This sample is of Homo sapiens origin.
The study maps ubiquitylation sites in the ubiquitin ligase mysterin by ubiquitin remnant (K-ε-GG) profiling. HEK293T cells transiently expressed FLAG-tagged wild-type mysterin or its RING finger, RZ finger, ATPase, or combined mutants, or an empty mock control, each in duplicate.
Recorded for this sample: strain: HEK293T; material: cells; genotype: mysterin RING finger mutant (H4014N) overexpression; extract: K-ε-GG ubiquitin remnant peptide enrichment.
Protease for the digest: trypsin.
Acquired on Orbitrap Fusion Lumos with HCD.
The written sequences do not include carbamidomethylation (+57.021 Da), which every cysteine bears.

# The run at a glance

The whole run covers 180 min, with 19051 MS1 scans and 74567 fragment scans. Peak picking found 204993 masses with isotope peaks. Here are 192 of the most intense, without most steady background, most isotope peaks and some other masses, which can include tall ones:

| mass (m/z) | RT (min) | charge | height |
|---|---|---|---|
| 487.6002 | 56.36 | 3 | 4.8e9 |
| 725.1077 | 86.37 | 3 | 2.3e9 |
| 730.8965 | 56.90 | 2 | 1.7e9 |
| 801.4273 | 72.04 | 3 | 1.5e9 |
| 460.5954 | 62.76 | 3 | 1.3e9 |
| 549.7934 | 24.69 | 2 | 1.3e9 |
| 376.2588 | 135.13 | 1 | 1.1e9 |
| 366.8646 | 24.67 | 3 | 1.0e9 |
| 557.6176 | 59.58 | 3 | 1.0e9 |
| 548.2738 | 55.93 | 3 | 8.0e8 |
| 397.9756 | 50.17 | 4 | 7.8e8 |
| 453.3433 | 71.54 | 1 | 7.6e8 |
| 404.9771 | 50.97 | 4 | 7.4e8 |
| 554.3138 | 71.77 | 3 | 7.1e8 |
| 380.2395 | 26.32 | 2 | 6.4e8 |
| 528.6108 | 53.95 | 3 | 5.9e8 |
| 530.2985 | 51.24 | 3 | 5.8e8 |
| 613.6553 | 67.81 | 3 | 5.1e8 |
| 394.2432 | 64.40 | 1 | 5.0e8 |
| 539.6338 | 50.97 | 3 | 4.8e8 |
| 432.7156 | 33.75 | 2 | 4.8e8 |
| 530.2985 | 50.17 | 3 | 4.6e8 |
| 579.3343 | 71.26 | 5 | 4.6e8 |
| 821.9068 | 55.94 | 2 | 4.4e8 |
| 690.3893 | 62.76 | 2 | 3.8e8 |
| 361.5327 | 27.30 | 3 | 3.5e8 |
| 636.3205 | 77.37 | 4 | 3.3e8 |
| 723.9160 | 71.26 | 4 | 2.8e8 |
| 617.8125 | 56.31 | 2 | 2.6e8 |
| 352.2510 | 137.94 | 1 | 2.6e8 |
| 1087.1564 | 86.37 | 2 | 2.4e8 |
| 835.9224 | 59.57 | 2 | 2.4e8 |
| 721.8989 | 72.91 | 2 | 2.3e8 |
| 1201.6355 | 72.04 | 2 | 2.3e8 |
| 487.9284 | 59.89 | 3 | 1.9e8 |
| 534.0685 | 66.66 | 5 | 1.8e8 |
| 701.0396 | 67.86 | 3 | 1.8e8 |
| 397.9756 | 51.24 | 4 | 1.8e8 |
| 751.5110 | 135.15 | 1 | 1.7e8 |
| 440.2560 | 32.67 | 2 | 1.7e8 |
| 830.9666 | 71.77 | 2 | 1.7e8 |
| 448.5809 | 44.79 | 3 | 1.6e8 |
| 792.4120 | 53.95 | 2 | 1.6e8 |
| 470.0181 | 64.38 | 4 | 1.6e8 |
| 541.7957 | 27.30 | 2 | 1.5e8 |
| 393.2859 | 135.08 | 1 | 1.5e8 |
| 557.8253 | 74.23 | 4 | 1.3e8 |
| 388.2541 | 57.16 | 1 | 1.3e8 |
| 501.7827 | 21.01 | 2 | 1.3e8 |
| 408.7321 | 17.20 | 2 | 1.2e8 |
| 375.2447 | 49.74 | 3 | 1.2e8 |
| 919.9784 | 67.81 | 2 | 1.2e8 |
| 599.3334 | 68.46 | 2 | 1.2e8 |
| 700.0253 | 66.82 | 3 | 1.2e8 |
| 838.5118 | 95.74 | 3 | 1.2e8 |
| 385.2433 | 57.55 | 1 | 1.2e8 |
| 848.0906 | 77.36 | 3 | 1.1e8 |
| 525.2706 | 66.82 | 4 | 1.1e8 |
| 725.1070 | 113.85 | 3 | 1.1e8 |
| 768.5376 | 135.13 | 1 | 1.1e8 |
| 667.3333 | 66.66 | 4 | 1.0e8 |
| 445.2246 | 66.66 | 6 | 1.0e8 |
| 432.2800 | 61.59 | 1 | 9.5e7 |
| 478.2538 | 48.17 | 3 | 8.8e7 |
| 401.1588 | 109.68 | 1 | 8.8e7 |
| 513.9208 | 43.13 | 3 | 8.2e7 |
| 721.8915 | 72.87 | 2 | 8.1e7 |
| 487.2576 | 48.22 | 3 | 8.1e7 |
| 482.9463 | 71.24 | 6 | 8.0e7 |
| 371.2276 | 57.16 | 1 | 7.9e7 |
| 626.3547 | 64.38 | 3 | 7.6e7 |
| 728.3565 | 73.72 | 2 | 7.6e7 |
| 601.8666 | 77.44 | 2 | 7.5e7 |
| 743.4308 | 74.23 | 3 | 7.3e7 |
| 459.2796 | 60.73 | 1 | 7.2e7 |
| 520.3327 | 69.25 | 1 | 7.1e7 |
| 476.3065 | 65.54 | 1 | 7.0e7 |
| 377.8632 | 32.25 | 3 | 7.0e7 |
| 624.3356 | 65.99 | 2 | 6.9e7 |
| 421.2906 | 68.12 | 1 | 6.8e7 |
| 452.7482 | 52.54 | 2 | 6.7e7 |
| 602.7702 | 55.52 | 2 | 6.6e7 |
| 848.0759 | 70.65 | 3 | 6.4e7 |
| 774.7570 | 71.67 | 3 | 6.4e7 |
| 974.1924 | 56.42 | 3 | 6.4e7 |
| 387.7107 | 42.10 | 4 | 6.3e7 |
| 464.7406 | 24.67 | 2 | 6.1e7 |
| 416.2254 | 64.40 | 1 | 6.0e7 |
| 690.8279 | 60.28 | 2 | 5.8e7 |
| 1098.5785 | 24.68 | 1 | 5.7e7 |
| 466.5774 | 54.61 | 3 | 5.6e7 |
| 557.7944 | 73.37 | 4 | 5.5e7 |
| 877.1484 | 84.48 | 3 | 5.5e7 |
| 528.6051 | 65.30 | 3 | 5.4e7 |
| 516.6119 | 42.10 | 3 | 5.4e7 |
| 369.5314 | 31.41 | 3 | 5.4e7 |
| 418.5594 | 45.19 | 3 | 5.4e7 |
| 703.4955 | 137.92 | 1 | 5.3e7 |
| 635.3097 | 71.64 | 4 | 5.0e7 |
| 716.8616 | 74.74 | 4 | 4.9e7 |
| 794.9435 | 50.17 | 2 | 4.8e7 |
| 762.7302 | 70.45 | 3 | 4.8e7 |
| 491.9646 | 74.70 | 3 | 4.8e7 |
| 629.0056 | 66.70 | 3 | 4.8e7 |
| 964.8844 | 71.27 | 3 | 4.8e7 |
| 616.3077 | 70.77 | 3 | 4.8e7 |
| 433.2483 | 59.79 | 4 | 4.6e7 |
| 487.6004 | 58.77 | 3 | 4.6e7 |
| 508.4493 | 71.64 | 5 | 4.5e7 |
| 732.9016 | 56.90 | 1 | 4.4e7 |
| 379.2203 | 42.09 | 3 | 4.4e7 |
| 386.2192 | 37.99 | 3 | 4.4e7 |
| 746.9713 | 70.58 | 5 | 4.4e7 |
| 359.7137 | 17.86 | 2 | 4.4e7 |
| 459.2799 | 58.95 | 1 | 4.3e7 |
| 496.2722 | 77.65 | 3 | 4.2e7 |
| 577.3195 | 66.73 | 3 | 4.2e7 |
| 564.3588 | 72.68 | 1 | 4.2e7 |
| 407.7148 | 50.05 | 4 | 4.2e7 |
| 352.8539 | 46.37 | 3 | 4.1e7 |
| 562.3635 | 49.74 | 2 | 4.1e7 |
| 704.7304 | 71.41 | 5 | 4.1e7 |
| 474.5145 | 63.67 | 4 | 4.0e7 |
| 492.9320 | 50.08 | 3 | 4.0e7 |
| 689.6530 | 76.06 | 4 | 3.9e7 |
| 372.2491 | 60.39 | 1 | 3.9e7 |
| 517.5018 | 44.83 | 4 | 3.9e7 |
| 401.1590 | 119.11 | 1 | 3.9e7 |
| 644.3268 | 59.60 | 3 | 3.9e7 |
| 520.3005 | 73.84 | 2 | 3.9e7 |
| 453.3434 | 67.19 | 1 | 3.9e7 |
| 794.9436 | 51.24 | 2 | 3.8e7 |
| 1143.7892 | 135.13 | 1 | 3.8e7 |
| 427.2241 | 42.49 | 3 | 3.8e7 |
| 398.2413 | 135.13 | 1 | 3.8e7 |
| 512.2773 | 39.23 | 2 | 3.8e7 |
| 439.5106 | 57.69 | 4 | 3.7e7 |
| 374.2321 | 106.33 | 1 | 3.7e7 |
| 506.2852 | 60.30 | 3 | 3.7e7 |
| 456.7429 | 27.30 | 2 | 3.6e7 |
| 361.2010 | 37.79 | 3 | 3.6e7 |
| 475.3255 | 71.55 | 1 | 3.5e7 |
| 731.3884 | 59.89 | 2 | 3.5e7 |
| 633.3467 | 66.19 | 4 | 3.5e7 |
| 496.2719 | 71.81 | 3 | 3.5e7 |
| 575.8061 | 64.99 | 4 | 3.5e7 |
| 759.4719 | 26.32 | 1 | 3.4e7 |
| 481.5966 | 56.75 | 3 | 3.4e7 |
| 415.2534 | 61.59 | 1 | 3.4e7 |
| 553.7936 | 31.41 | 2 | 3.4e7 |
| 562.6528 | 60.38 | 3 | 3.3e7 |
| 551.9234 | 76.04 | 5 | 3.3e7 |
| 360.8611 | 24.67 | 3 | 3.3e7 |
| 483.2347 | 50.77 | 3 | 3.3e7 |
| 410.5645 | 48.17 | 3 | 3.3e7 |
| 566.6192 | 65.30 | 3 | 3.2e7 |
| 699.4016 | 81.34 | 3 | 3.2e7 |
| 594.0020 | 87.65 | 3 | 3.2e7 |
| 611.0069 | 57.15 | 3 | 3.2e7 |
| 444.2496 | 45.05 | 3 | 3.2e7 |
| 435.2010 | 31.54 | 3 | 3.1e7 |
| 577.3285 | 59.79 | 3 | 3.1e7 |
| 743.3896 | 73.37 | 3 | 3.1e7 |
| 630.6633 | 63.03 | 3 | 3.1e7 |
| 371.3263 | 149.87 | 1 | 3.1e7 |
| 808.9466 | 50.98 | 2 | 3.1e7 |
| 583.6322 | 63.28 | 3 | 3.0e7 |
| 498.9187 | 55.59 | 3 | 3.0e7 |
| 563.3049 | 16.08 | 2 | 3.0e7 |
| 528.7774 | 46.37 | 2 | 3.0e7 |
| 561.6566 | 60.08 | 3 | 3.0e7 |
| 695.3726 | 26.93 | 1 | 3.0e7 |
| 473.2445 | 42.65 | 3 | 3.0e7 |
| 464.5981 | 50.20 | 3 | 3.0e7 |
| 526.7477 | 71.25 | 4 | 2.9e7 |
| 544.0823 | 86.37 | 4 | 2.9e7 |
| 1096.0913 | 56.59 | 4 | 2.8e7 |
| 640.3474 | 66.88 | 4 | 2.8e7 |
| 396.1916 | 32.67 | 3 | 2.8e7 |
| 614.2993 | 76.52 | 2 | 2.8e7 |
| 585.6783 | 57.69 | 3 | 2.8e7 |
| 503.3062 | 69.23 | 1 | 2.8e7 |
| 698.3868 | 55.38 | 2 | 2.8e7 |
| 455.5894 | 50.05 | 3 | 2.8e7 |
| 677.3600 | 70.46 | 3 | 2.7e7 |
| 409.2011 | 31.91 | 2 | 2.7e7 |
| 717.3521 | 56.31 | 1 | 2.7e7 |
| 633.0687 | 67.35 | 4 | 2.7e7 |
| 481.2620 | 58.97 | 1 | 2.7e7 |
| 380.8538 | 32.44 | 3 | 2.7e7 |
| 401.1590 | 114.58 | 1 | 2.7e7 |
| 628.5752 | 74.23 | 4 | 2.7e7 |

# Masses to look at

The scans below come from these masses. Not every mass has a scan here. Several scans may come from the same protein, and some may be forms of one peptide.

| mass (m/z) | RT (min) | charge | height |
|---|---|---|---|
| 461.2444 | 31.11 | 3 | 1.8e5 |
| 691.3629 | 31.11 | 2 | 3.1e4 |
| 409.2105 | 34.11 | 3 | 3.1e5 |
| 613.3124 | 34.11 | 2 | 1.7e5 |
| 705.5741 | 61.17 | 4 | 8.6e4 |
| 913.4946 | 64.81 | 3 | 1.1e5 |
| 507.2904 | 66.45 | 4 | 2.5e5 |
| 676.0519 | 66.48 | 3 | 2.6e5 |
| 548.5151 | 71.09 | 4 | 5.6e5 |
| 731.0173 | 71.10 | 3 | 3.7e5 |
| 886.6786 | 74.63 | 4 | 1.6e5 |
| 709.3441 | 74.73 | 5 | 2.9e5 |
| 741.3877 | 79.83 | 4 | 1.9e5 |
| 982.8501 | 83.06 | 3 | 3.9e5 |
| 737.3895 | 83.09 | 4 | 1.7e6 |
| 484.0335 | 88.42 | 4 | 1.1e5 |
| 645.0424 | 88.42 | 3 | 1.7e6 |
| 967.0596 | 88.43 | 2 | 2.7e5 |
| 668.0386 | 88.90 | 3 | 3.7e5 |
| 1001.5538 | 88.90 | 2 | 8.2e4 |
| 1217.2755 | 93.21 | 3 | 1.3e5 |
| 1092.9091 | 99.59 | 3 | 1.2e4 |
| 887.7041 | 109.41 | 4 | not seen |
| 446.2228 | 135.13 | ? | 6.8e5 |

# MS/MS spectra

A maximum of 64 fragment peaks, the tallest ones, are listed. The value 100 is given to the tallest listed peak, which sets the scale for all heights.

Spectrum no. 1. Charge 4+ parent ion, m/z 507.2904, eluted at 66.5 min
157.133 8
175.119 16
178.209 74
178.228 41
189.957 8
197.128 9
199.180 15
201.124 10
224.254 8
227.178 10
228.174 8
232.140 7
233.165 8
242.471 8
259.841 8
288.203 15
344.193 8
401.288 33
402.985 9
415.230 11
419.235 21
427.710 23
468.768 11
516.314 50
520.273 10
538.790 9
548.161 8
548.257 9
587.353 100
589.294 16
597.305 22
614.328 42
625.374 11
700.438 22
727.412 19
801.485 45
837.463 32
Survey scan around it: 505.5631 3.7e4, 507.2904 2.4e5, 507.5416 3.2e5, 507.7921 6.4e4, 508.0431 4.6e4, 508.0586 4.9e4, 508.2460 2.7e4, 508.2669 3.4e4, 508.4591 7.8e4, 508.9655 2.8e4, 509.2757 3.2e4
Peptide matches: {"KVQSGNINAAK(gg)TIADIIR": "99%"}
Source protein: T-complex protein 1 subunit gamma (CCT3, P49368)
What each peak is: {"587.35": "y5", "516.31": "y4", "801.49": "y7", "614.33": "b6", "401.29": "y3", "700.44": "y6", "597.31": "b6-NH3", "727.41": "b7", "175.12": "y1", "199.18": "int. II-CO", "288.20": "y2", "415.23": "int. AK(gg)T", "227.18": "int. II", "344.19": "int. K(gg)T", "228.17": "b2"}

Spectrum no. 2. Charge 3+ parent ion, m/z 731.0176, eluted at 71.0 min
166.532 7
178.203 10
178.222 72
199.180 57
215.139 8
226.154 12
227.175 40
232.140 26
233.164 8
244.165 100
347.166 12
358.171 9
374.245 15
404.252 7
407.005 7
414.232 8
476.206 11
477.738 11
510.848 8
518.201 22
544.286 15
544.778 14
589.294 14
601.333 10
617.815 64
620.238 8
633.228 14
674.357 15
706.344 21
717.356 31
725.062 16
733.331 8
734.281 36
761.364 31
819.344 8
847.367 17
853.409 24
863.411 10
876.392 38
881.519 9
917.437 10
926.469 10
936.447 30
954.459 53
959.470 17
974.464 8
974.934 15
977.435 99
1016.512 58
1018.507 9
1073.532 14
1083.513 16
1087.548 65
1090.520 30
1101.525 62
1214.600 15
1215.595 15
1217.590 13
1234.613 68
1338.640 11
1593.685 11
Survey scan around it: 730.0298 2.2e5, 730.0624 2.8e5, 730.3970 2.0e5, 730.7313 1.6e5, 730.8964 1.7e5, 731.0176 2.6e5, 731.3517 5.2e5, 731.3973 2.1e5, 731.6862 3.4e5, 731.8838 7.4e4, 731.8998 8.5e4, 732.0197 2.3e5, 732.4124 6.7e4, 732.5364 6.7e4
Peptide matches: {"KIGDEYFTFITDCK(gg)DPK": "99%"}
Source protein: T-complex protein 1 subunit gamma (CCT3, P49368)
What each peak is: {"244.17": "y2", "977.44": "y7", "1101.53": "b9", "954.46": "b8", "876.39": "y6", "761.36": "y5", "936.45": "b8-H2O", "1090.52": "y8", "853.41": "b7", "518.20": "int. DCK(gg)", "706.34": "b6", "1083.51": "b9-H2O", "1215.60": "b10 iso1", "1214.60": "b10", "633.23": "int. DCK(gg)D", "1073.53": "a9", "226.15": "y2-H2O", "477.74": "b8++", "1338.64": "y10", "601.33": "y4", "926.47": "a8", "414.23": "b4"}

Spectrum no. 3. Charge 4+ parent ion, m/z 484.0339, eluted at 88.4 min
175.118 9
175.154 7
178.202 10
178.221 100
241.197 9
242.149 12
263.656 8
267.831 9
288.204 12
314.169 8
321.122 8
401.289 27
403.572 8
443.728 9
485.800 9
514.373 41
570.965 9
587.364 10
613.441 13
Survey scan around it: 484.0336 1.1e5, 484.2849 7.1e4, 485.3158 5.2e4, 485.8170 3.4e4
Peptide matches: {"LQTYK(gg)TAVETAVLLLR": "90%"}
Source protein: T-complex protein 1 subunit gamma (CCT3, P49368)
What each peak is: {"514.37": "y4", "401.29": "y3", "613.44": "y5", "242.15": "b2", "288.20": "y2", "175.12": "y1"}

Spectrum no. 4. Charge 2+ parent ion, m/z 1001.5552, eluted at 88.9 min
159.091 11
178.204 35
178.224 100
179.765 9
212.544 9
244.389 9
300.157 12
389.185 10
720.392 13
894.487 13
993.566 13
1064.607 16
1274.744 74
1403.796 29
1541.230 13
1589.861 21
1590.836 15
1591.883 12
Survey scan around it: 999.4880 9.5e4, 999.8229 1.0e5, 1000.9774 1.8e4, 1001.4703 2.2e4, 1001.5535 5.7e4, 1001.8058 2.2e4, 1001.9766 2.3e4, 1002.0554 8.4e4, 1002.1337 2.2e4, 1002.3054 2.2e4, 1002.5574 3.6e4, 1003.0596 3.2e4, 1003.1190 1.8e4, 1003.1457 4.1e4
Peptide matches: {"ELGIWEPLAVK(gg)LQTYK": "95%"}
Source protein: T-complex protein 1 subunit gamma (CCT3, P49368)
What each peak is: {"1274.74": "y10", "1403.80": "y11", "1589.86": "y12", "1064.61": "y8", "993.57": "y7", "894.49": "y6", "300.16": "b3", "1591.88": "b13", "159.09": "immonium W"}

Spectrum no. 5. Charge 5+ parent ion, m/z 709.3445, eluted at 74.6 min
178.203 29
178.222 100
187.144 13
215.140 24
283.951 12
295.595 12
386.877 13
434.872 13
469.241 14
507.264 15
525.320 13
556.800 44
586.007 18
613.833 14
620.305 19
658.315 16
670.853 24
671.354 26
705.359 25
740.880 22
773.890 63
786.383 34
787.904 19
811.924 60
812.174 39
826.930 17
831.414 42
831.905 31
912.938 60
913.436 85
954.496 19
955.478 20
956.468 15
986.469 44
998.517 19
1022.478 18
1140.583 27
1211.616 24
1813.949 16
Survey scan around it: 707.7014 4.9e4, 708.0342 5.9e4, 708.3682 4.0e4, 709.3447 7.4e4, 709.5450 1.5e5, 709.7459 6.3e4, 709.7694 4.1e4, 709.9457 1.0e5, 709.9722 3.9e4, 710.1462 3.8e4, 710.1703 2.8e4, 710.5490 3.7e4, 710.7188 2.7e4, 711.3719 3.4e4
Peptide matches: {"LK(gg)YQHTGAVLDCAFYDPTHAWSGGLDHQLK": "90%"}
Source protein: Mitotic checkpoint protein BUB3 (BUB3, O43684)
What each peak is: {"913.44": "y16++ iso1", "773.89": "y14++", "912.94": "y16++", "556.80": "b9++", "986.47": "y17++", "831.41": "y15++", "786.38": "b13++", "1140.58": "y10", "671.35": "b11++ iso1", "1211.62": "y11", "670.85": "b11++", "954.50": "y9", "507.26": "b8++", "469.24": "y9-NH3++", "525.32": "y4"}

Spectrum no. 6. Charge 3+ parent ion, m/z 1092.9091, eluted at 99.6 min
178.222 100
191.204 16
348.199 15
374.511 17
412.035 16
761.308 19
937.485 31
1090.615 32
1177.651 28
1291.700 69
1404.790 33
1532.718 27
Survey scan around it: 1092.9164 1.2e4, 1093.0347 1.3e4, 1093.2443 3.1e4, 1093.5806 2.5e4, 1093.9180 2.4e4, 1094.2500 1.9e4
Peptide matches: {"KISIPVDISDSDMMLNIINSSITTK(gg)AISR": "60%"}
Source protein: T-complex protein 1 subunit gamma (CCT3, P49368), if the peptide is right
What each peak is: {"1291.70": "y11", "1404.79": "y12", "1090.62": "y9", "1177.65": "y10", "1532.72": "b14"}

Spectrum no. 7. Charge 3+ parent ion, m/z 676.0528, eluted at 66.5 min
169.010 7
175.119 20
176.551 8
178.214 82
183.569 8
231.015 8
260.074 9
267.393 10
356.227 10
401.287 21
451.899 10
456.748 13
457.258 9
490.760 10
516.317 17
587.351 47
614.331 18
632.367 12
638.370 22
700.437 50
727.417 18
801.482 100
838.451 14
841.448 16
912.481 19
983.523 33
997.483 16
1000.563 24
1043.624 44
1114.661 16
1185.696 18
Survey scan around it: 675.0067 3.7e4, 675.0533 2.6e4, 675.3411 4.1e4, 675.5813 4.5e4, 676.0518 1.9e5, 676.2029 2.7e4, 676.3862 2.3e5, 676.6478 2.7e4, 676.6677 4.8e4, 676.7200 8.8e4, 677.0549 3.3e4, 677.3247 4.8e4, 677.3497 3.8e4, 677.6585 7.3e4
The same neutral mass as scan 1, at another charge and at about the same time. The peaks in common include that scan's b6, b7, y1, y3, y4, y5, y6 and y7.
Peptide matches: {"KVQSGNINAAK(gg)TIADIIR": "99%"}
Source protein: T-complex protein 1 subunit gamma (CCT3, P49368)
What each peak is: {"801.48": "y7", "700.44": "y6", "587.35": "y5", "1043.62": "y8", "983.52": "b10", "401.29": "y3", "175.12": "y1", "912.48": "b9", "1185.70": "y10", "727.42": "b7", "614.33": "b6", "516.32": "y4", "841.45": "b8", "1114.66": "y9", "456.75": "b9++", "356.23": "b3"}

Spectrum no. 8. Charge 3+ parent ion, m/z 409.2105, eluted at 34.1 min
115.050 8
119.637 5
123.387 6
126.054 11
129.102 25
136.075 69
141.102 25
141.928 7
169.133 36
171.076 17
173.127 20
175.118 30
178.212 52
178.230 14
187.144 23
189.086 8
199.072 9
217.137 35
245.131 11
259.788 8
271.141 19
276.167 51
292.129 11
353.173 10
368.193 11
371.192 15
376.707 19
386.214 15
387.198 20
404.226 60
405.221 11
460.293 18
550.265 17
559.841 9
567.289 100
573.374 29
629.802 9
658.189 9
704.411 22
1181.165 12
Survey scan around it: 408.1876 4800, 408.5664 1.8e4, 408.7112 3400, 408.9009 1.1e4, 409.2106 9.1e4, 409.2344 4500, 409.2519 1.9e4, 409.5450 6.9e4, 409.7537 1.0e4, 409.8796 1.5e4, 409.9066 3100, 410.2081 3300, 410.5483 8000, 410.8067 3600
Peptide matches: {"ESSLK(gg)YQTR": "99%"}
Source protein: Mitotic checkpoint protein BUB3 (BUB3, O43684)
What each peak is: {"567.29": "y4", "136.08": "immonium Y", "404.23": "y3", "276.17": "y2", "175.12": "y1", "387.20": "y3-NH3", "550.27": "y4-NH3", "386.21": "y3-H2O", "292.13": "int. YQ", "405.22": "y5++", "199.07": "b2-H2O", "189.09": "a2"}

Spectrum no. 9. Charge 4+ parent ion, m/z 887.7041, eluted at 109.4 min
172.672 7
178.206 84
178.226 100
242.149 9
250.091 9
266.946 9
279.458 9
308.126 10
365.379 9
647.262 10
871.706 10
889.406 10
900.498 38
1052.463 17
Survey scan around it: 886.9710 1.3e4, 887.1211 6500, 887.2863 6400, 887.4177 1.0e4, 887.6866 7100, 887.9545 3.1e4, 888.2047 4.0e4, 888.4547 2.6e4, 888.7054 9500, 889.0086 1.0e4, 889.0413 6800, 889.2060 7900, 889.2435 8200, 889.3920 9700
Peptide matches: {"ILQM(ox)EEEYIQQLCEDIIQLK(gg)PDVVITEK": "60%"}
Source protein: T-complex protein 1 subunit gamma (CCT3, P49368), if the peptide is right
What each peak is: {"900.50": "y8", "1052.46": "b8", "889.41": "b7", "871.71": "p-CH4SO++++"}

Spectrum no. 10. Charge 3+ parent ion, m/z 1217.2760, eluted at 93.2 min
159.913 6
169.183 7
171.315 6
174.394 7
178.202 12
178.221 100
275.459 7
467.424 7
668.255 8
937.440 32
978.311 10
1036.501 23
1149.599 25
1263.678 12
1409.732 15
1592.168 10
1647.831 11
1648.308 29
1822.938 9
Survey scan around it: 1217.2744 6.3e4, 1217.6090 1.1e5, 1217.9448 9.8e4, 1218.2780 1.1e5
Peptide matches: {"LNQPPEDGISSVK(gg)FSPNTSQFLLVSSWDTSVR": "60%"}
Source protein: Mitotic checkpoint protein BUB3 (BUB3, O43684), if the peptide is right
What each peak is: {"937.44": "y8", "1149.60": "y10", "1036.50": "y9", "1409.73": "y12", "1647.83": "y29++"}

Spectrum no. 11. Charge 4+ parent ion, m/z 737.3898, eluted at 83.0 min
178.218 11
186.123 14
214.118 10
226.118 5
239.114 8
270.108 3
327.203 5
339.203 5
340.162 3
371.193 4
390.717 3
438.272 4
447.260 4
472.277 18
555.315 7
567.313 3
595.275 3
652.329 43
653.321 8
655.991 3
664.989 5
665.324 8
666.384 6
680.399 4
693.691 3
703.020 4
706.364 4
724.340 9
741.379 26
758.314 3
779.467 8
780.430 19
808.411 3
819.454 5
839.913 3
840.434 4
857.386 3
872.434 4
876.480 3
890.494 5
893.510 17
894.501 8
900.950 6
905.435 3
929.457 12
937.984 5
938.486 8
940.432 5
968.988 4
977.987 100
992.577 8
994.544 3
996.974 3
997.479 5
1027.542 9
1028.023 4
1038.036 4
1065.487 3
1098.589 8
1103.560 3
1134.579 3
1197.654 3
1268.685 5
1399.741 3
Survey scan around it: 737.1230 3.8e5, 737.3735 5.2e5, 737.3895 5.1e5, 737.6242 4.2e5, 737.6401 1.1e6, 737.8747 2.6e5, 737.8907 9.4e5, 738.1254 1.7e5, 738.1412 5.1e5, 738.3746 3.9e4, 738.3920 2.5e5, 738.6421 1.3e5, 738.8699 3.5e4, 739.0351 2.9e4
Peptide matches: {"NVLLDPQLVPGGGASEMAVAHALTEK(gg)SK": "98%"}
Source protein: T-complex protein 1 subunit gamma (CCT3, P49368)
What each peak is: {"977.99": "y19++", "652.33": "y19+++", "780.43": "b7", "893.51": "b8", "186.12": "a2", "929.46": "y18++", "214.12": "b2", "1027.54": "y8", "1098.59": "y9", "992.58": "b9", "555.32": "b5", "900.95": "y17++", "226.12": "int. PQ", "890.49": "y7", "327.20": "b3", "1268.69": "y11", "339.20": "int. PQL", "819.45": "y6", "968.99": "y19-H2O++", "872.43": "y16++", "706.36": "y5", "438.27": "int. PQLV", "808.41": "y14++", "340.16": "int. PGGGA", "1399.74": "y12", "876.48": "b8-NH3", "1197.65": "y10"}

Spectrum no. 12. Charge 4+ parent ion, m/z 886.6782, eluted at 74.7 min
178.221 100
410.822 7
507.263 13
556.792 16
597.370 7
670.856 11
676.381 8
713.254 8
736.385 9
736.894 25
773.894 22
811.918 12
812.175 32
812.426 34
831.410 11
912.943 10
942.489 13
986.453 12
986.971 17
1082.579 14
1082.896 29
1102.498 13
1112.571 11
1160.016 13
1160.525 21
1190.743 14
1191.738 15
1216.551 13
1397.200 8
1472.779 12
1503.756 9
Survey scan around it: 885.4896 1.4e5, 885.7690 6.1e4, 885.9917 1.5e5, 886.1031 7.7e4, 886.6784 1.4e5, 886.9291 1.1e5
Peptide matches: {"LK(gg)YQHTGAVLDCAFYDPTHAWSGGLDHQLK via the M+1 peak": "90%"}
Source protein: Mitotic checkpoint protein BUB3 (BUB3, O43684)
What each peak is: {"773.89": "y14++", "556.79": "b9++", "942.49": "b7", "507.26": "b8++", "986.45": "y17++", "670.86": "b11++", "831.41": "y15++", "1112.57": "b9", "912.94": "y16++", "736.39": "y6-NH3"}

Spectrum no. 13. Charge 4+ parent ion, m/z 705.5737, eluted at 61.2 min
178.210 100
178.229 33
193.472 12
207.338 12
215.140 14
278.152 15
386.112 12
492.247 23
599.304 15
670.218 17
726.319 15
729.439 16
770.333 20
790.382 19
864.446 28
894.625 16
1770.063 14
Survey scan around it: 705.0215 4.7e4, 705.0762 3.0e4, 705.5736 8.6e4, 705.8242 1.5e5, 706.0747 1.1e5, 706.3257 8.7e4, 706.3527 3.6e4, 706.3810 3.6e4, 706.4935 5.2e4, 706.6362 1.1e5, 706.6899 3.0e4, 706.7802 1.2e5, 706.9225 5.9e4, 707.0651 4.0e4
Peptide matches: {"AK(gg)HTQENCETWGVNGETGTLVDMK": "60%"}
Source protein: T-complex protein 1 subunit gamma (CCT3, P49368), if the peptide is right
What each peak is: {"864.45": "y8", "492.25": "y4", "770.33": "b12-NH3++", "278.15": "y2"}

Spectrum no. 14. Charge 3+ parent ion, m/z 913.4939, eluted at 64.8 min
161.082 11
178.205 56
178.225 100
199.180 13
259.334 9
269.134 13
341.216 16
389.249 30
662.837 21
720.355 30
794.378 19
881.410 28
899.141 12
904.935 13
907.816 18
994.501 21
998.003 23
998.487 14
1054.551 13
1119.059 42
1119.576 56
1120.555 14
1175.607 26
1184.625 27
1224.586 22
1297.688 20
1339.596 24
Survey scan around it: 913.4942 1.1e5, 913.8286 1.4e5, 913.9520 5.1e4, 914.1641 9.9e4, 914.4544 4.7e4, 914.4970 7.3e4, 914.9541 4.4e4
Peptide matches: {"IVSRPEELREDDVGTGAGLLEIK(gg)K": "65%", "IVSRPEELREDDVGTGAGLLEIKK(gg)": "25%"}
Same sequence; the site is what is uncertain.
Source protein: T-complex protein 1 subunit gamma (CCT3, P49368)
What each peak is (first sequence): {"1119.06": "b21++", "389.25": "y2", "720.36": "b12++", "1175.61": "b22++", "998.00": "b19++", "662.84": "b11++", "907.82": "p-NH3+++", "1054.55": "b20++"}

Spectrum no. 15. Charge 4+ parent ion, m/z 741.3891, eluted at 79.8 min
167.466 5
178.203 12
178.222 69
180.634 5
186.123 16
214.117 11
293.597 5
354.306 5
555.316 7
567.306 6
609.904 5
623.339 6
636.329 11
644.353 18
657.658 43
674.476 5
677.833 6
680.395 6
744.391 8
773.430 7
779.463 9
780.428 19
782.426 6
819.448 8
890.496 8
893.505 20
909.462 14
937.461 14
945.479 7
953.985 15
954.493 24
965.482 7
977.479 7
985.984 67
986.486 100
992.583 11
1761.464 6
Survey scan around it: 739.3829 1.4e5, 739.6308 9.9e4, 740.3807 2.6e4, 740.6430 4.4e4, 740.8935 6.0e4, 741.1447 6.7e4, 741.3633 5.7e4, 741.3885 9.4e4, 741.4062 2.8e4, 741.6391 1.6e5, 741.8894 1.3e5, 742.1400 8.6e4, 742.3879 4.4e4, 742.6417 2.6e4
Relative to scan 11, the neutral mass is about 16.00 Da heavier. Shared peaks include that scan's b2, b5, b7, b8, b9, y6 and y7. Shifted by that mass, divided by the ion's charge: that scan's y18++ to 937.46, y19++ to 985.98, y19+++ to 657.66.
Peptide matches: {"NVLLDPQLVPGGGASEM(ox)AVAHALTEK(gg)SK": "85%"}
Source protein: T-complex protein 1 subunit gamma (CCT3, P49368)
What each peak is: {"986.49": "y19++ iso1", "985.98": "y19++", "657.66": "y19+++", "954.49": "y19-CH4SO++ iso1", "893.51": "b8", "780.43": "b7", "186.12": "a2", "953.99": "y19-CH4SO++", "937.46": "y18++", "992.58": "b9", "214.12": "b2", "819.45": "y6", "890.50": "y7", "977.48": "y19-NH3++", "555.32": "b5"}

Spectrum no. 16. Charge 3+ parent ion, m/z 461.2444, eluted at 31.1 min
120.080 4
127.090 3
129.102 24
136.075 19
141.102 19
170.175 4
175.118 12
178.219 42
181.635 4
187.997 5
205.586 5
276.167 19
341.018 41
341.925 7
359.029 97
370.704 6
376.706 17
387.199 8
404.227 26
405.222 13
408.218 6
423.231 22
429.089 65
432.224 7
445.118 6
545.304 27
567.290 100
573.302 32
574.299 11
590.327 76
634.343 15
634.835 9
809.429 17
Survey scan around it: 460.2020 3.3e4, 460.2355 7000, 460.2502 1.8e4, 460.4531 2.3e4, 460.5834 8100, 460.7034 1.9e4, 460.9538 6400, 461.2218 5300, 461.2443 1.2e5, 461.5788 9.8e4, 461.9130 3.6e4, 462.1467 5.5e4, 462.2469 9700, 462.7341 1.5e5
Against scan 8, the neutral mass is about 156.10 Da heavier. Recurring here: scan 8's y1, y2, y3, y4 and y5++.
Peptide matches: {"RESSLK(gg)YQTR": "99%"}
Source protein: Mitotic checkpoint protein BUB3 (BUB3, O43684)
What each peak is: {"567.29": "y4", "573.30": "b5", "545.30": "a5", "404.23": "y3", "276.17": "y2", "136.08": "immonium Y", "809.43": "y5", "405.22": "y5++", "175.12": "y1", "387.20": "y3-NH3", "408.22": "b6++"}

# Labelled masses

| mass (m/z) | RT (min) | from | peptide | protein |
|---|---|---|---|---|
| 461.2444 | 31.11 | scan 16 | RESSLK(gg)YQTR | BUB3 |
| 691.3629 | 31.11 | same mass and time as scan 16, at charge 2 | RESSLK(gg)YQTR | BUB3 |
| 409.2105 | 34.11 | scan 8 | ESSLK(gg)YQTR | BUB3 |
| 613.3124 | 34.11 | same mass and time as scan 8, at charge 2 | ESSLK(gg)YQTR | BUB3 |
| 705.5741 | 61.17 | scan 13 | AK(gg)HTQENCETWGVNGETGTLVDMK (uncertain) | CCT3, if the peptide is right |
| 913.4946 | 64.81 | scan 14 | IVSRPEELREDDVGTGAGLLEIK(gg)K (site uncertain) | CCT3 |
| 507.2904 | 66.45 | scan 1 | KVQSGNINAAK(gg)TIADIIR | CCT3 |
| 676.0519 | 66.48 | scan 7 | KVQSGNINAAK(gg)TIADIIR | CCT3 |
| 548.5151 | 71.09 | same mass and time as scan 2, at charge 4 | KIGDEYFTFITDCK(gg)DPK | CCT3 |
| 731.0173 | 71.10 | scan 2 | KIGDEYFTFITDCK(gg)DPK | CCT3 |
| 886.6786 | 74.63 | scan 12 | LK(gg)YQHTGAVLDCAFYDPTHAWSGGLDHQLK via the M+1 peak | BUB3 |
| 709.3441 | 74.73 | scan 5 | LK(gg)YQHTGAVLDCAFYDPTHAWSGGLDHQLK | BUB3 |
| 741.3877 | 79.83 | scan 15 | NVLLDPQLVPGGGASEM(ox)AVAHALTEK(gg)SK | CCT3 |
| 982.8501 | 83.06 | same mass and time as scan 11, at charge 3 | NVLLDPQLVPGGGASEMAVAHALTEK(gg)SK | CCT3 |
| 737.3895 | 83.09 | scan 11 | NVLLDPQLVPGGGASEMAVAHALTEK(gg)SK | CCT3 |
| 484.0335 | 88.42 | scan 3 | LQTYK(gg)TAVETAVLLLR | CCT3 |
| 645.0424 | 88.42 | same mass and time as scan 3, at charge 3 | LQTYK(gg)TAVETAVLLLR | CCT3 |
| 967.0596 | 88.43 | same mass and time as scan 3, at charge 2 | LQTYK(gg)TAVETAVLLLR | CCT3 |
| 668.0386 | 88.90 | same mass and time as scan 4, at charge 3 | ELGIWEPLAVK(gg)LQTYK | CCT3 |
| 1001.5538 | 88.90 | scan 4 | ELGIWEPLAVK(gg)LQTYK | CCT3 |
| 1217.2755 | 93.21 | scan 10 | LNQPPEDGISSVK(gg)FSPNTSQFLLVSSWDTSVR (uncertain) | BUB3, if the peptide is right |
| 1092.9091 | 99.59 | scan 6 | KISIPVDISDSDMMLNIINSSITTK(gg)AISR (uncertain) | CCT3, if the peptide is right |
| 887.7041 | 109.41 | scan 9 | ILQM(ox)EEEYIQQLCEDIIQLK(gg)PDVVITEK (uncertain) | CCT3, if the peptide is right |
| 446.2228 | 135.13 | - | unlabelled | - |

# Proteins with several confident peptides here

- Scans 1, 2, 3, 4, 7, 11, 14 and 15: 6 peptides of T-complex protein 1 subunit gamma (CCT3, P49368). These scans cover residues 21-38, 331-370, 400-427 and 492-518 of its 545 residues. Scans 6, 9 and 13 may belong here too.
- Scans 5, 8, 12 and 16: 3 peptides of Mitotic checkpoint protein BUB3 (BUB3, O43684). These scans cover residues 51-80 and 174-183 of its 328 residues. Scan 10 may belong here too.